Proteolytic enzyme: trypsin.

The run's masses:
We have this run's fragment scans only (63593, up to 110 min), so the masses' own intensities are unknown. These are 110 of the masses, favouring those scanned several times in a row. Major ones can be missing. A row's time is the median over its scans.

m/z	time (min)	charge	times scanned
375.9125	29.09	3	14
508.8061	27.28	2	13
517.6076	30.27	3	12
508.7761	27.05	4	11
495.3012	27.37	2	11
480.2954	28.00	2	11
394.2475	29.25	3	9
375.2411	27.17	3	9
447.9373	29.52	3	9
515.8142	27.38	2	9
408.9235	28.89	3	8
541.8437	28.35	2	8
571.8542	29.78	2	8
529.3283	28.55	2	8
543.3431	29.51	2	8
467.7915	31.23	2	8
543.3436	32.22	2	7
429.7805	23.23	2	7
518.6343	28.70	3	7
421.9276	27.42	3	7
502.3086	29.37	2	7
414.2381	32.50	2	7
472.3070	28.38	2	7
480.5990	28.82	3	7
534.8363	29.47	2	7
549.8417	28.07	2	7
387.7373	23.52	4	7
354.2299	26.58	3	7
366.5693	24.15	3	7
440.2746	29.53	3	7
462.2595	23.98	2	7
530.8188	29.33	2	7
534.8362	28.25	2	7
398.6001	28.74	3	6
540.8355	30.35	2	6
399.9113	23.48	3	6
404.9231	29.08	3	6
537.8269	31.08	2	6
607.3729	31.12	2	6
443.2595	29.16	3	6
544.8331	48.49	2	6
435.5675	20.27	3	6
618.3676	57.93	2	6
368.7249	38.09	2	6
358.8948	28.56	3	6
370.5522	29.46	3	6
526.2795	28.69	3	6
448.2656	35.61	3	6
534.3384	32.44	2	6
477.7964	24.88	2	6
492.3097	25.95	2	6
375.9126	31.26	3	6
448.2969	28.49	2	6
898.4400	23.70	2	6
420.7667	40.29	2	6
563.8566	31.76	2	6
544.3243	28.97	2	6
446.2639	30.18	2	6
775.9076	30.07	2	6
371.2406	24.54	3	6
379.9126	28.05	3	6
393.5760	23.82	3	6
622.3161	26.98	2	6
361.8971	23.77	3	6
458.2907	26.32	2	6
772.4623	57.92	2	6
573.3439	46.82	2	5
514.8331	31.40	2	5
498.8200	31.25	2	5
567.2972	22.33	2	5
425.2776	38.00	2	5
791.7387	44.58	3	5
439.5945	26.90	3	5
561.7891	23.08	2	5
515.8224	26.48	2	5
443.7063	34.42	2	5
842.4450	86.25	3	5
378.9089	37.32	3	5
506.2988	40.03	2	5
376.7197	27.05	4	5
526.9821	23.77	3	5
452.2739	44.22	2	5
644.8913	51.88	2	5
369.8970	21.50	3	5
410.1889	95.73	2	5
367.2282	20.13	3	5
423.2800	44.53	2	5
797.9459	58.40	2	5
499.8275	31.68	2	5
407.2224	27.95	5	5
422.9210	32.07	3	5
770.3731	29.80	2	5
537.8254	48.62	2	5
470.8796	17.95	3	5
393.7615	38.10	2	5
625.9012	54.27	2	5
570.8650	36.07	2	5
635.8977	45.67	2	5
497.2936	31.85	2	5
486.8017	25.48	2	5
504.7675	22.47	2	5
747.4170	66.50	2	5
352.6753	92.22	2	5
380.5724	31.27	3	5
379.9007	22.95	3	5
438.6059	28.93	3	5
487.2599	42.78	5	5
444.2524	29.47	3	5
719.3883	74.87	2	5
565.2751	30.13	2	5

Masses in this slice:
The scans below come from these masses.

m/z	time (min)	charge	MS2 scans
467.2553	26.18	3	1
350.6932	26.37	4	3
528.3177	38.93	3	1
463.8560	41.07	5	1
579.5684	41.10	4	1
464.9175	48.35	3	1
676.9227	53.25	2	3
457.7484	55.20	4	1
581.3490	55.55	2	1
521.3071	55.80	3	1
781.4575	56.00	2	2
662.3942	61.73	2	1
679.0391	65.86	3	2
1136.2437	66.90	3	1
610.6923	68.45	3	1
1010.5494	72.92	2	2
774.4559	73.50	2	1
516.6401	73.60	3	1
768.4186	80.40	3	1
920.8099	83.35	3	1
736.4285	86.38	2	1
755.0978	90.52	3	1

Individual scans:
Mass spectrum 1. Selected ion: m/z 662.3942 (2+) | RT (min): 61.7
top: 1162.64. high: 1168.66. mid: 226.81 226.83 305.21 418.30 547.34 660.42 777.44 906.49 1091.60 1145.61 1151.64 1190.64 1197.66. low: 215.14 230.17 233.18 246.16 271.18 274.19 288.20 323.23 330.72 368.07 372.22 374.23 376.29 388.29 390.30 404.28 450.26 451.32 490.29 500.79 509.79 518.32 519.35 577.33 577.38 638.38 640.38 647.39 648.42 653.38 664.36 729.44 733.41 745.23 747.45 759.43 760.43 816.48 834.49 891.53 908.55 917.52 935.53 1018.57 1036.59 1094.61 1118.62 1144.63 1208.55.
Proposed sequence: (+304.21)-LEISSTTLR (prob. 99%)
Ions assigned: 271.18 y2-NH3; 288.20 y2; 305.21 whole tag; 372.22 y3-NH3; 390.30 a1; 418.30 b1; 519.35 a2; 547.34 b2; 577.33 y5; 653.38 precursor-H2O++; 660.42 b3; 664.36 y6; 729.44 b4-H2O; 747.45 b4; 777.44 y7; 816.48 b5-H2O; 834.49 b5; 906.49 y8; 917.52 b6-H2O; 935.53 b6; 1018.57 b7-H2O; 1036.59 b7

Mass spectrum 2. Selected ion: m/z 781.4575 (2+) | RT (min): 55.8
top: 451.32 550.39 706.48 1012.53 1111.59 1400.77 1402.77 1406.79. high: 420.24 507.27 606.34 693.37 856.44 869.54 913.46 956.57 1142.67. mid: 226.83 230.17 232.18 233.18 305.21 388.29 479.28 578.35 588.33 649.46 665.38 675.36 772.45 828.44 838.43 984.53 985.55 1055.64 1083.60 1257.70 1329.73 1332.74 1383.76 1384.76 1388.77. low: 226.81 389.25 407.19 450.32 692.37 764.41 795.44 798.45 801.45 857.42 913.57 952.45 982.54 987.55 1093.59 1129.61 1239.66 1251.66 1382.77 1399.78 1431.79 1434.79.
Proposed sequence: (+304.21)-DSVSYGVVK(+304.21) (prob. 99%)
Ions assigned: 305.21 whole tag; 407.19 VSYG internal; 420.24 b1; 451.32 y1; 479.28 a2; 507.27 b2; 550.39 y2; 578.35 a3; 588.33 b3-H2O; 606.34 b3; 649.46 y3; 665.38 a4; 675.36 b4-H2O; 693.37 b4; 706.48 y4; 772.45 precursor-H2O++; 828.44 a5; 838.43 b5-H2O; 856.44 b5; 869.54 y5; 913.46 b6; 956.57 y6; 984.53 a7; 1012.53 b7; 1055.64 y7; 1083.60 a8; 1093.59 b8-H2O; 1111.59 b8; 1142.67 y8

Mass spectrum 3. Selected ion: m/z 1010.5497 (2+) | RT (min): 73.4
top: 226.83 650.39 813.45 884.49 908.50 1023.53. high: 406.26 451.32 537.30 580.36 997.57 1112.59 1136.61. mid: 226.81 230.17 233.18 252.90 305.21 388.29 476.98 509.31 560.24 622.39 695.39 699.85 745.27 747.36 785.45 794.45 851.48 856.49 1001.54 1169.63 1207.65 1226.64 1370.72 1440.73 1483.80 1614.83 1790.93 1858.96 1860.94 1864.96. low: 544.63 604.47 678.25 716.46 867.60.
Proposed sequence: (+304.21)-TMLYAIN(+0.98)GGVDEK(+304.21) (prob. 99%)
Ions assigned: 305.21 whole tag; 406.26 b1; 451.32 y1; 509.31 a2; 537.30 b2; 580.36 y2; 622.39 a3; 650.39 b3; 695.39 y3; 785.45 a4; 794.45 y4; 813.45 b4; 851.48 y5; 856.49 a5; 884.49 b5; 908.50 y6; 997.57 b6; 1001.54 precursor-H2O++; 1023.53 y7; 1112.59 b7; 1136.61 y8; 1169.63 b8; 1207.65 y9; 1226.64 b9; 1370.72 y10; 1440.73 b11; 1483.80 y11; 1614.83 y12

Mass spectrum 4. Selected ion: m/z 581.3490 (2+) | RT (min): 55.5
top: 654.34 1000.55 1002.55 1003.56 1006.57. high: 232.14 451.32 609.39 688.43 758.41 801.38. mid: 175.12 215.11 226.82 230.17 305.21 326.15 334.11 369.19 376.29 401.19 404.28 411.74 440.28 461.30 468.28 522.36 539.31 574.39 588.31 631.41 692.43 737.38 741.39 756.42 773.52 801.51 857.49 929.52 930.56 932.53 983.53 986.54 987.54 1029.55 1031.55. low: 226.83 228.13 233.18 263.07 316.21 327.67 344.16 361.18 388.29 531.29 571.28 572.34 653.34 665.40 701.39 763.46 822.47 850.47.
Proposed sequence: (+304.21)-VGIGGLEGR (prob. 99%)
Ions assigned: 175.12 y1; 215.11 y2-NH3; 228.13 GIG internal; 232.14 y2; 305.21 whole tag; 344.16 y3-NH3; 361.18 y3; 376.29 a1; 404.28 b1; 461.30 b2; 531.29 y5; 571.28 y6-NH3; 572.34 precursor-H2O++; 574.39 b3; 588.31 y6; 631.41 b4; 688.43 b5; 701.39 y7; 741.39 y8-NH3; 758.41 y8; 773.52 a6; 801.51 b6; 930.56 b7
Probable second peptide in the scan: (+304.21)-YADM(+15.99)LAM(+15.99)SAK(+304.21) (3+), giving 451.32 y1; 522.36 y2; 539.31 b2; 609.39 y3; 654.34 b3; 756.42 y4; 801.38 b4

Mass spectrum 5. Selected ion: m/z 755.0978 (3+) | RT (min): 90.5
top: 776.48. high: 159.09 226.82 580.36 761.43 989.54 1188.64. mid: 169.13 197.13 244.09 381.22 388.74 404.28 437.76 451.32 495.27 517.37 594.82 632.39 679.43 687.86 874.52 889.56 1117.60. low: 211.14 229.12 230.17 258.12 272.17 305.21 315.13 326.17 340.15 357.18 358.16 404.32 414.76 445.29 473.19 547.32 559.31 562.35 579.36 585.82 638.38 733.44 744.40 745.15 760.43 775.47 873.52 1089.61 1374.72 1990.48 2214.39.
Proposed sequence: (+304.21)-VLDELDQAWLPVEK(+304.21) (prob. 99%)
Ions assigned: 159.09 immonium W; 169.13 PV-CO internal; 197.13 PV internal; 211.14 LP internal; 229.12 LD internal; 244.09 DQ internal; 258.12 AW internal; 305.21 whole tag; 315.13 DQA internal; 326.17 PVE internal; 340.15 LDE-H2O internal; 357.18 LDQ internal; 358.16 LDE internal; 388.74 y4++; 404.28 b1; 445.29 y5++; 451.32 y1; 473.19 DELD internal; 517.37 b2; 562.35 y2-H2O; 580.36 y2; 632.39 b3; 679.43 y3; 733.44 a4; 761.43 b4; 776.48 y4; 874.52 b5; 889.56 y5; 989.54 b6; 1089.61 a7; 1117.60 b7; 1188.64 b8; 1374.72 b9

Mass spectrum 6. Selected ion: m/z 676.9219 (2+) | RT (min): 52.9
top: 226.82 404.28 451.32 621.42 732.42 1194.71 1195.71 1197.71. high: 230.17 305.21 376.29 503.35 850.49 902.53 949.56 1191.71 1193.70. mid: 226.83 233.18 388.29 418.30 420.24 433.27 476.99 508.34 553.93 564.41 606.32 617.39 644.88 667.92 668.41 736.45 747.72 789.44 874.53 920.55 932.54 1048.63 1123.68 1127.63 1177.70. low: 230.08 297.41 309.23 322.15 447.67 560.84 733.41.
Proposed sequence: (+304.21)-VVNDGIK(+304.21) (prob. 99%)
Ions assigned: 230.08 ND internal; 305.21 whole tag; 376.29 a1; 404.28 b1; 451.32 y1; 503.35 b2; 564.41 y2; 617.39 b3; 621.42 y3; 667.92 precursor-H2O++; 668.41 precursor-NH3++; 732.42 b4; 736.45 y4; 789.44 b5; 850.49 y5; 874.53 a6; 902.53 b6; 932.54 y6-NH3; 949.56 y6

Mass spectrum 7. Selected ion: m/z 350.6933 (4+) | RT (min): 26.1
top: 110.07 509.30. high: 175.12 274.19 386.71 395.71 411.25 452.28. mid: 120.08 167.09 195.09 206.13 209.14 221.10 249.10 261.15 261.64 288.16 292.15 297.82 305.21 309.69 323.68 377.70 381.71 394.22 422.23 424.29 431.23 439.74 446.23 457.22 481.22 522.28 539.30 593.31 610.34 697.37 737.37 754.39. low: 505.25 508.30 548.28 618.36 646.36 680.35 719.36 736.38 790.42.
Proposed sequence: (+304.21)-FGHGSAQHVR (prob. 99%)
Ions assigned: 110.07 immonium H; 120.08 immonium F; 167.09 GH-CO internal; 175.12 y1; 195.09 GH internal; 206.13 y3++; 261.64 y4-NH3++; 274.19 y2; 297.82 y8+++; 305.21 whole tag; 323.68 b3++; 377.70 y7++; 386.71 b5-H2O++; 394.22 y3-NH3; 395.71 b5++; 411.25 y3; 422.23 b6-H2O++; 424.29 a1; 431.23 b6++; 446.23 y8++; 452.28 b1; 509.30 b2; 522.28 y4-NH3; 539.30 y4; 593.31 y5-NH3; 610.34 y5; 618.36 a3; 646.36 b3; 680.35 y6-NH3; 697.37 y6; 736.38 y7-H2O; 737.37 y7-NH3; 754.39 y7; 790.42 b5

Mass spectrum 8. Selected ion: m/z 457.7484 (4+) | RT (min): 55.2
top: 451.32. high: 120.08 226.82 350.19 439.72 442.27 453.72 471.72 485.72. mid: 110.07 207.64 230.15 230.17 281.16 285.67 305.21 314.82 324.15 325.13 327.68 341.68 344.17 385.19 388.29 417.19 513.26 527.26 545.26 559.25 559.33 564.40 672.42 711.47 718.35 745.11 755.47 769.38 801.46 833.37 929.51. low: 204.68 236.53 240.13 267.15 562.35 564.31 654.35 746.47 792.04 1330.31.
Proposed sequence: (+304.21)-M(+15.99)HEDHFFIK(+304.21) (prob. 98%)
Ions assigned: 110.07 immonium H; 120.08 immonium F; 305.21 whole tag; 324.15 b5+++; 417.19 b4++; 451.32 y1; 485.72 b5++; 559.25 b6++; 564.40 y2; 654.35 b3-CH4SO; 711.47 y3; 718.35 b3; 769.38 b4-CH4SO; 833.37 b4

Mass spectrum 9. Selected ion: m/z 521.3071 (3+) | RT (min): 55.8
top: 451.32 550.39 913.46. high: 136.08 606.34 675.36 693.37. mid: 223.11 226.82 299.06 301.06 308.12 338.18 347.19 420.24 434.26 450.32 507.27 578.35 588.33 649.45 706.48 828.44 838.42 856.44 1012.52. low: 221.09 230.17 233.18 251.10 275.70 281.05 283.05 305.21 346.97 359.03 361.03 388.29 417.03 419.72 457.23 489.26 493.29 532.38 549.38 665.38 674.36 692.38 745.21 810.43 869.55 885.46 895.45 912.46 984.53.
Same neutral mass as scan 2, at another charge and at about the same time. The peaks in common include that scan's b4, b5, b6, b7, y1, y2, y3 and y4.
Proposed sequence: (+304.21)-DSVSYGVVK(+304.21) (prob. 99%)
Ions assigned: 136.08 immonium Y; 221.09 YG internal; 223.11 SY-CO internal; 251.10 SY internal; 275.70 y2++; 305.21 whole tag; 308.12 SYG internal; 420.24 b1; 451.32 y1; 489.26 b2-H2O; 507.27 b2; 532.38 y2-H2O; 550.39 y2; 578.35 a3; 588.33 b3-H2O; 606.34 b3; 649.45 y3; 665.38 a4; 675.36 b4-H2O; 693.37 b4; 706.48 y4; 828.44 a5; 838.42 b5-H2O; 856.44 b5; 885.46 a6; 895.45 b6-H2O; 913.46 b6; 984.53 a7; 1012.52 b7

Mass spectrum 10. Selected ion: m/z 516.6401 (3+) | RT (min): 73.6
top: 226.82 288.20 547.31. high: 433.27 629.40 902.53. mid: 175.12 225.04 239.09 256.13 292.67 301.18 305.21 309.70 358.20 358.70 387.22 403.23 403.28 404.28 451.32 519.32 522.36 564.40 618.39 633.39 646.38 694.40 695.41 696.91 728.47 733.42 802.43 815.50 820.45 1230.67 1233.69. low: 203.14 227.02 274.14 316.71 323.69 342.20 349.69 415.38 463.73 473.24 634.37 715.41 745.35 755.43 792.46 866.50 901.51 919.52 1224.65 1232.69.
Proposed sequence: (+304.21)-QNVSSVIIDLR (prob. 99%)
Ions assigned: 175.12 y1; 256.13 VSS-H2O internal; 274.14 VSS internal; 288.20 y2; 305.21 whole tag; 342.20 IID internal; 387.22 SSVI internal; 403.23 y3; 433.27 b1; 519.32 a2; 547.31 b2; 618.39 a3; 629.40 y5; 646.38 b3; 715.41 b4-H2O; 728.47 y6; 733.42 b4; 792.46 a5; 802.43 b5-H2O; 815.50 y7; 820.45 b5; 901.51 b6-H2O; 902.53 y8; 919.52 b6

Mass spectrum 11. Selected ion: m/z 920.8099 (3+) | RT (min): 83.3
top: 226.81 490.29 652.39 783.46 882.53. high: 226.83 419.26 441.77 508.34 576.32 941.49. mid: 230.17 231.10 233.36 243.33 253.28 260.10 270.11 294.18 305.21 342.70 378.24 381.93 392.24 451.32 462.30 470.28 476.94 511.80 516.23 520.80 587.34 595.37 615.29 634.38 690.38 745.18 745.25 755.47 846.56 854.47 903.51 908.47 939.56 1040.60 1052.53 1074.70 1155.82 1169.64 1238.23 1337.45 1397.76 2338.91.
Proposed sequence: (+304.21)-NAPPVVGTELDYMQSAMGSGK(+304.21) (prob. 99%)
Ions assigned: 231.10 TE internal; 260.10 MQ internal; 305.21 whole tag; 419.26 b1; 451.32 y1; 462.30 a2; 490.29 b2; 508.34 y2; 587.34 b3; 595.37 y3; 634.38 y4-H2O; 652.39 y4; 755.47 a5; 783.46 b5; 854.47 y6; 882.53 b6; 939.56 b7; 941.49 y7; 1040.60 b8; 1052.53 y8-NH3; 1169.64 b9; 1397.76 b11

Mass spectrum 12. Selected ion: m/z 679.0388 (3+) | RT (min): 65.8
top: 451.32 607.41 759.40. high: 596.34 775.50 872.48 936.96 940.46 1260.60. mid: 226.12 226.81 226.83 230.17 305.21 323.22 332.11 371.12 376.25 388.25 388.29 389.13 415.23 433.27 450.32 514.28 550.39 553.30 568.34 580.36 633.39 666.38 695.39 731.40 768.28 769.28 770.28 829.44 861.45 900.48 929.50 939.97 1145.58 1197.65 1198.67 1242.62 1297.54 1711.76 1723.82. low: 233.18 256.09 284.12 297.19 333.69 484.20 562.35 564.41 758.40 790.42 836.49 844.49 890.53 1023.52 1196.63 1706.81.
Compared with scan 3, this peptide measures about 15.01 Da heavier. Shared peaks include that scan's y1, y2 and y3.
Proposed sequence: (+304.21)-TM(+15.99)LYAINGGVDEK(+304.21) (prob. 99%)
Ions assigned: 305.21 whole tag; 451.32 y1; 553.30 b2; 562.35 y2-H2O; 580.36 y2; 666.38 b3; 695.39 y3; 829.44 b4; 836.49 b5-CH4SO; 872.48 a5; 900.48 b5

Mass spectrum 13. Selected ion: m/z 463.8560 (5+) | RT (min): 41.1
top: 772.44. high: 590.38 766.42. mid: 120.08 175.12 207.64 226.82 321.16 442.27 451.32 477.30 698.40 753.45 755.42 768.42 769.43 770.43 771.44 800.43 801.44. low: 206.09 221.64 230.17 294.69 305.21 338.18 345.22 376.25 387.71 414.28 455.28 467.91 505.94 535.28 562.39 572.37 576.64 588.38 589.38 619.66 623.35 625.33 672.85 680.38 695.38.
Proposed sequence: (+304.21)-HFGQAIRDDGPQTHK(+304.21) (prob. 90%)
Ions assigned: 120.08 immonium F; 221.64 b1++; 294.69 y2++; 305.21 whole tag; 345.22 y3++; 387.71 b4++; 414.28 a1; 442.27 b1; 451.32 y1; 467.91 b10+++; 535.28 y7-NH3++; 588.38 y2; 625.33 y14+++; 672.85 b9++

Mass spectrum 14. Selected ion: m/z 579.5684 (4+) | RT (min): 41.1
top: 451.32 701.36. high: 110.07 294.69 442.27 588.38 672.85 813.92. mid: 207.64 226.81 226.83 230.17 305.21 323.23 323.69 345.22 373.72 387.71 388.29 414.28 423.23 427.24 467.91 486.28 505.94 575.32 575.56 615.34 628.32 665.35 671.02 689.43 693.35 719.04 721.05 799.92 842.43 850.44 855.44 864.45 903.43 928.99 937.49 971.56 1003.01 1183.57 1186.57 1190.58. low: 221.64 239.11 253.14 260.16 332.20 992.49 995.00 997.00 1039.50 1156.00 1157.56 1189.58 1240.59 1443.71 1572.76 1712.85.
The same neutral mass as scan 13, in a different charge state and at about the same time. Recurring here: that scan's b1++, b4++, b9++, b10+++, y1, y2, y2++ and y3++.
Proposed sequence: (+304.21)-HFGQAIRDDGPQTHK(+304.21) (prob. 99%)
Ions assigned: 110.07 immonium H; 221.64 b1++; 239.11 TH internal; 294.69 y2++; 305.21 whole tag; 323.69 b3++; 345.22 y3++; 387.71 b4++; 414.28 a1; 423.23 b5++; 442.27 b1; 451.32 y1; 467.91 b10+++; 486.28 y6++; 575.32 precursor-NH3++++; 575.56 precursor-NH3++++ iso1; 588.38 y2; 615.34 b8++; 672.85 b9++; 689.43 y3; 701.36 b10++; 813.92 b12++; 855.44 b13-H2O++; 928.99 y14-NH3++; 937.49 y14++; 971.56 y6

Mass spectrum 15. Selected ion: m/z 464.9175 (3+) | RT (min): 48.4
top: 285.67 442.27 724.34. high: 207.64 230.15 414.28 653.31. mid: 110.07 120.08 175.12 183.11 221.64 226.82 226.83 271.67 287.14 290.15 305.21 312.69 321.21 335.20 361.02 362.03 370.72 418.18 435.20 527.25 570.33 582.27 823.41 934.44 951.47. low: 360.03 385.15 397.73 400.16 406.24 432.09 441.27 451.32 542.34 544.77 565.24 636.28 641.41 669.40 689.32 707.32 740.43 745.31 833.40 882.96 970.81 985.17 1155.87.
Proposed sequence: (+304.21)-HQVAAFMER (prob. 99%)
Ions assigned: 110.07 immonium H; 120.08 immonium F; 175.12 y1; 221.64 b1++; 285.67 b2++; 287.14 y2-NH3; 290.15 AAF internal; 305.21 whole tag; 335.20 b3++; 370.72 b4++; 397.73 b5-NH3++; 406.24 b5++; 414.28 a1; 418.18 y3-NH3; 435.20 y3; 442.27 b1; 542.34 a2; 565.24 y4-NH3; 570.33 b2; 582.27 y4; 636.28 y5-NH3; 641.41 a3; 653.31 y5; 669.40 b3; 707.32 y6-NH3; 724.34 y6; 740.43 b4; 823.41 y7; 934.44 y8-NH3; 951.47 y8

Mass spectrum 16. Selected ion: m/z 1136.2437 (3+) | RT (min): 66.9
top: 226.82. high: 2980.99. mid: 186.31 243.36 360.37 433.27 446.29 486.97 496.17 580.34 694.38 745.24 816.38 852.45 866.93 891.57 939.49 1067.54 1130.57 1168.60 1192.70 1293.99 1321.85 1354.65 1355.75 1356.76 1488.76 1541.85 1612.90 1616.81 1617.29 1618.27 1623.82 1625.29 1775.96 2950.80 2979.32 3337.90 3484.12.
Proposed sequence: (+304.21)-QFNTGSQTADNYYASVYSVDQGVK(+304.21)R (prob. 99%)
Ions assigned: 433.27 b1; 446.29 y5++; 580.34 b2; 694.38 b3; 852.45 b5; 891.57 y5; 939.49 b6; 1067.54 b7; 1130.57 precursor-NH3+++; 1168.60 b8; 1192.70 y8; 1354.65 b10; 1355.75 y9; 1356.76 y9 iso1; 1541.85 y11; 1612.90 y12; 1616.81 b24++; 1775.96 y13

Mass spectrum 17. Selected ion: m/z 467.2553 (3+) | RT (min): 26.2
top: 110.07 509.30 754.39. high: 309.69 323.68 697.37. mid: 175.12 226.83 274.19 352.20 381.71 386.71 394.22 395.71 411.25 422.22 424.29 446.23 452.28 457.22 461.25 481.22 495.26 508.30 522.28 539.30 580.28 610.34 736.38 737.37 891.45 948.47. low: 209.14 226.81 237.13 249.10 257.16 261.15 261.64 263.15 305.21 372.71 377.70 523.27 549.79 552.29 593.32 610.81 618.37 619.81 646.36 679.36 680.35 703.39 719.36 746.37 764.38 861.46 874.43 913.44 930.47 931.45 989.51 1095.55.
Same neutral mass as scan 7, at another charge and at about the same time. Shared peaks include scan 7's y2, y3, y4, y5, y6, y7, y7++ and y8++.
Proposed sequence: (+304.21)-FGHGSAQHVR (prob. 99%)
Ions assigned: 110.07 immonium H; 175.12 y1; 209.14 HV-CO internal; 237.13 HV internal; 257.16 y2-NH3; 261.64 y4-NH3++; 274.19 y2; 305.21 whole tag; 323.68 b3++; 352.20 b4++; 377.70 y7++; 386.71 b5-H2O++; 394.22 y3-NH3; 395.71 b5++; 411.25 y3; 422.22 b6-H2O++; 424.29 a1; 446.23 y8++; 452.28 b1; 461.25 precursor-H2O+++; 495.26 b7++; 509.30 b2; 522.28 y4-NH3; 539.30 y4; 593.32 y5-NH3; 610.34 y5; 618.37 a3; 646.36 b3; 679.36 y6-H2O; 680.35 y6-NH3; 697.37 y6; 703.39 b4; 736.38 y7-H2O; 737.37 y7-NH3; 754.39 y7; 861.46 b6; 874.43 y8-NH3; 891.45 y8; 930.47 y9-H2O; 931.45 y9-NH3; 948.47 y9; 989.51 b7

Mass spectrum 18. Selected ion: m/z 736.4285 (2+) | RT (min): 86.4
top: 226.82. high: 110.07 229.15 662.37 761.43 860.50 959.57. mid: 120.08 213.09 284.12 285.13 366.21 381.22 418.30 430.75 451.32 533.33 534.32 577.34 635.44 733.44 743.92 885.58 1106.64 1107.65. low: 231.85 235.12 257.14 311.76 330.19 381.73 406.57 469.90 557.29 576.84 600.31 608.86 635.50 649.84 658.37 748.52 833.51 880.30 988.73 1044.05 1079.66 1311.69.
Proposed sequence: (+304.21)-IDEVVVFHPL (prob. 99%)
Ions assigned: 110.07 immonium H; 120.08 immonium F; 229.15 y2; 235.12 HP internal; 257.14 FH-CO internal; 285.13 FH internal; 366.21 y3; 418.30 b1; 533.33 b2; 662.37 b3; 733.44 a4; 761.43 b4; 860.50 b5; 959.57 b6; 1106.64 b7

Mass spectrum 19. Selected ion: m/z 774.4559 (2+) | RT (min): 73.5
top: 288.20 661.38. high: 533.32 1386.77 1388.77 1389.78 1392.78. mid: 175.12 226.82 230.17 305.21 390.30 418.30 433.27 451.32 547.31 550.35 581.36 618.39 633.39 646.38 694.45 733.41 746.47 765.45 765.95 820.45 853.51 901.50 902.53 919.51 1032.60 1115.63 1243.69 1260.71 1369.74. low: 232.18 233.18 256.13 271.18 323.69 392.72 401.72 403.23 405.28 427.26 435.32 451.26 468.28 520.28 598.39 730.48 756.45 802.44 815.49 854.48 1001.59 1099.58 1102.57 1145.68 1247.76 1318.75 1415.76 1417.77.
Same neutral mass as scan 10, in a different charge state and at about the same time. Recurring here: scan 10's b4, b5, b6, y1, y2, y3, y7 and y8.
Proposed sequence: (+304.21)-QNVSSVIIDLR (prob. 99%)
Ions assigned: 175.12 y1; 271.18 y2-NH3; 288.20 y2; 305.21 whole tag; 403.23 y3; 405.28 a1; 433.27 b1; 547.31 b2; 618.39 a3; 646.38 b3; 733.41 b4; 765.45 precursor-H2O++; 765.95 precursor-NH3++; 802.44 b5-H2O; 815.49 y7; 820.45 b5; 901.50 b6-H2O; 902.53 y8; 919.51 b6; 1001.59 y9; 1032.60 b7; 1115.63 y10; 1145.68 b8; 1243.69 b9-NH3; 1260.71 b9

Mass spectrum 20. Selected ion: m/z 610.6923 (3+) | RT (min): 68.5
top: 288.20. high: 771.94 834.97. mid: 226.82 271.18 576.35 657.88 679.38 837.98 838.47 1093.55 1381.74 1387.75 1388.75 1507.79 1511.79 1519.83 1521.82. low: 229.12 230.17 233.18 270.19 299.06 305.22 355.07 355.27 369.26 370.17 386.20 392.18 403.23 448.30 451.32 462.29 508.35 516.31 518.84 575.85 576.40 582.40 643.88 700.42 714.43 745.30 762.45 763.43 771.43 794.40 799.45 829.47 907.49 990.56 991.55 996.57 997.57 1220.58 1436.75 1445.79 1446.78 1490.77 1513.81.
Proposed sequence: (+304.21)-K(+304.21)GELDYLDLR (prob. 50%) or (+304.21)-K(+304.21)GELDYIDLR (prob. 50%)
Ions assigned, assuming the first: 229.12 LD internal; 270.19 y2-H2O; 271.18 y2-NH3; 288.20 y2; 305.22 whole tag; 369.26 b1++; 386.20 y3-NH3; 392.18 LDY internal; 403.23 y3; 462.29 b3++; 516.31 y4; 518.84 b4++; 576.35 b5++; 657.88 b6++; 679.38 y5; 714.43 b7++; 771.94 b8++; 794.40 y6; 907.49 y7; 1093.55 y9

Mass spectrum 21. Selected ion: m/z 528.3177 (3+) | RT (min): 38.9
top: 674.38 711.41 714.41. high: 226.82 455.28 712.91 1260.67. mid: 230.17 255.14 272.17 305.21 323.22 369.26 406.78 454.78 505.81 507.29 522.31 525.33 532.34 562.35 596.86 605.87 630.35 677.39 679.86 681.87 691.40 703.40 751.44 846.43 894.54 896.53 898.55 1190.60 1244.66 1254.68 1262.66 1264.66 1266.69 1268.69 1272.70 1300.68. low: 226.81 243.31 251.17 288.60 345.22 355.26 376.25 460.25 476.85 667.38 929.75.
Proposed sequence: (+304.21)-K(+304.21)GN(+0.98)TISTPR (prob. 99%)
Ions assigned: 255.14 y2-NH3; 272.17 y2; 305.21 whole tag; 369.26 b1++; 455.28 b3++; 460.25 y4; 505.81 b4++; 522.31 precursor-H2O+++; 562.35 b5++; 596.86 b6-H2O++; 605.87 b6++; 674.38 y6; 846.43 y8

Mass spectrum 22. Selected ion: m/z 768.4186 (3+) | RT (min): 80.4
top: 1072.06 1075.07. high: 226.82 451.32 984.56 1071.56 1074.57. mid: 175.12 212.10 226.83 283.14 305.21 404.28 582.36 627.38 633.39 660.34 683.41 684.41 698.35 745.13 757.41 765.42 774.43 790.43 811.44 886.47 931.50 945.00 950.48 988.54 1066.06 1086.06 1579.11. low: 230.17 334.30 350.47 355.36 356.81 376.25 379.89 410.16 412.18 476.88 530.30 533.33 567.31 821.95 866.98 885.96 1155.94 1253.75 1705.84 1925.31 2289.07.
Proposed sequence: (+304.21)-VEAGEMELRPLPFNLQR (prob. 99%)
Ions assigned: 175.12 y1; 305.21 whole tag; 404.28 b1; 530.30 y4; 533.33 b2; 627.38 y10++; 660.34 b9++; 757.41 y12++; 765.42 b11++; 774.43 y6; 790.43 b5; 821.95 y13++; 885.96 y15++; 950.48 y16++; 984.56 y8; 1253.75 y10

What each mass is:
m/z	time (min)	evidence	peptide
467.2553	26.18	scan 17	(+304.21)-FGHGSAQHVR
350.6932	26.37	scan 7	(+304.21)-FGHGSAQHVR
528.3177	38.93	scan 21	(+304.21)-K(+304.21)GN(+0.98)TISTPR
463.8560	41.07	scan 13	(+304.21)-HFGQAIRDDGPQTHK(+304.21)
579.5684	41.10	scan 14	(+304.21)-HFGQAIRDDGPQTHK(+304.21)
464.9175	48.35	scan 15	(+304.21)-HQVAAFMER
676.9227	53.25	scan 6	(+304.21)-VVNDGIK(+304.21)
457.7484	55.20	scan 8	(+304.21)-M(+15.99)HEDHFFIK(+304.21)
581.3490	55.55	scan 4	(+304.21)-VGIGGLEGR
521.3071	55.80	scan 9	(+304.21)-DSVSYGVVK(+304.21)
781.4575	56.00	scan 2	(+304.21)-DSVSYGVVK(+304.21)
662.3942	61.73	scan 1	(+304.21)-LEISSTTLR
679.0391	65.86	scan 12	(+304.21)-TM(+15.99)LYAINGGVDEK(+304.21)
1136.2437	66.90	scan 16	(+304.21)-QFNTGSQTADNYYASVYSVDQGVK(+304.21)R
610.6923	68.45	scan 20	(+304.21)-K(+304.21)GELDYLDLR (I or L uncertain)
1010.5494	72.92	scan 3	(+304.21)-TMLYAIN(+0.98)GGVDEK(+304.21)
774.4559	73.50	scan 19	(+304.21)-QNVSSVIIDLR
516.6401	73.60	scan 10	(+304.21)-QNVSSVIIDLR
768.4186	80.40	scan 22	(+304.21)-VEAGEMELRPLPFNLQR
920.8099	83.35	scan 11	(+304.21)-NAPPVVGTELDYMQSAMGSGK(+304.21)
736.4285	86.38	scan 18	(+304.21)-IDEVVVFHPL
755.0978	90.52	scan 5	(+304.21)-VLDELDQAWLPVEK(+304.21)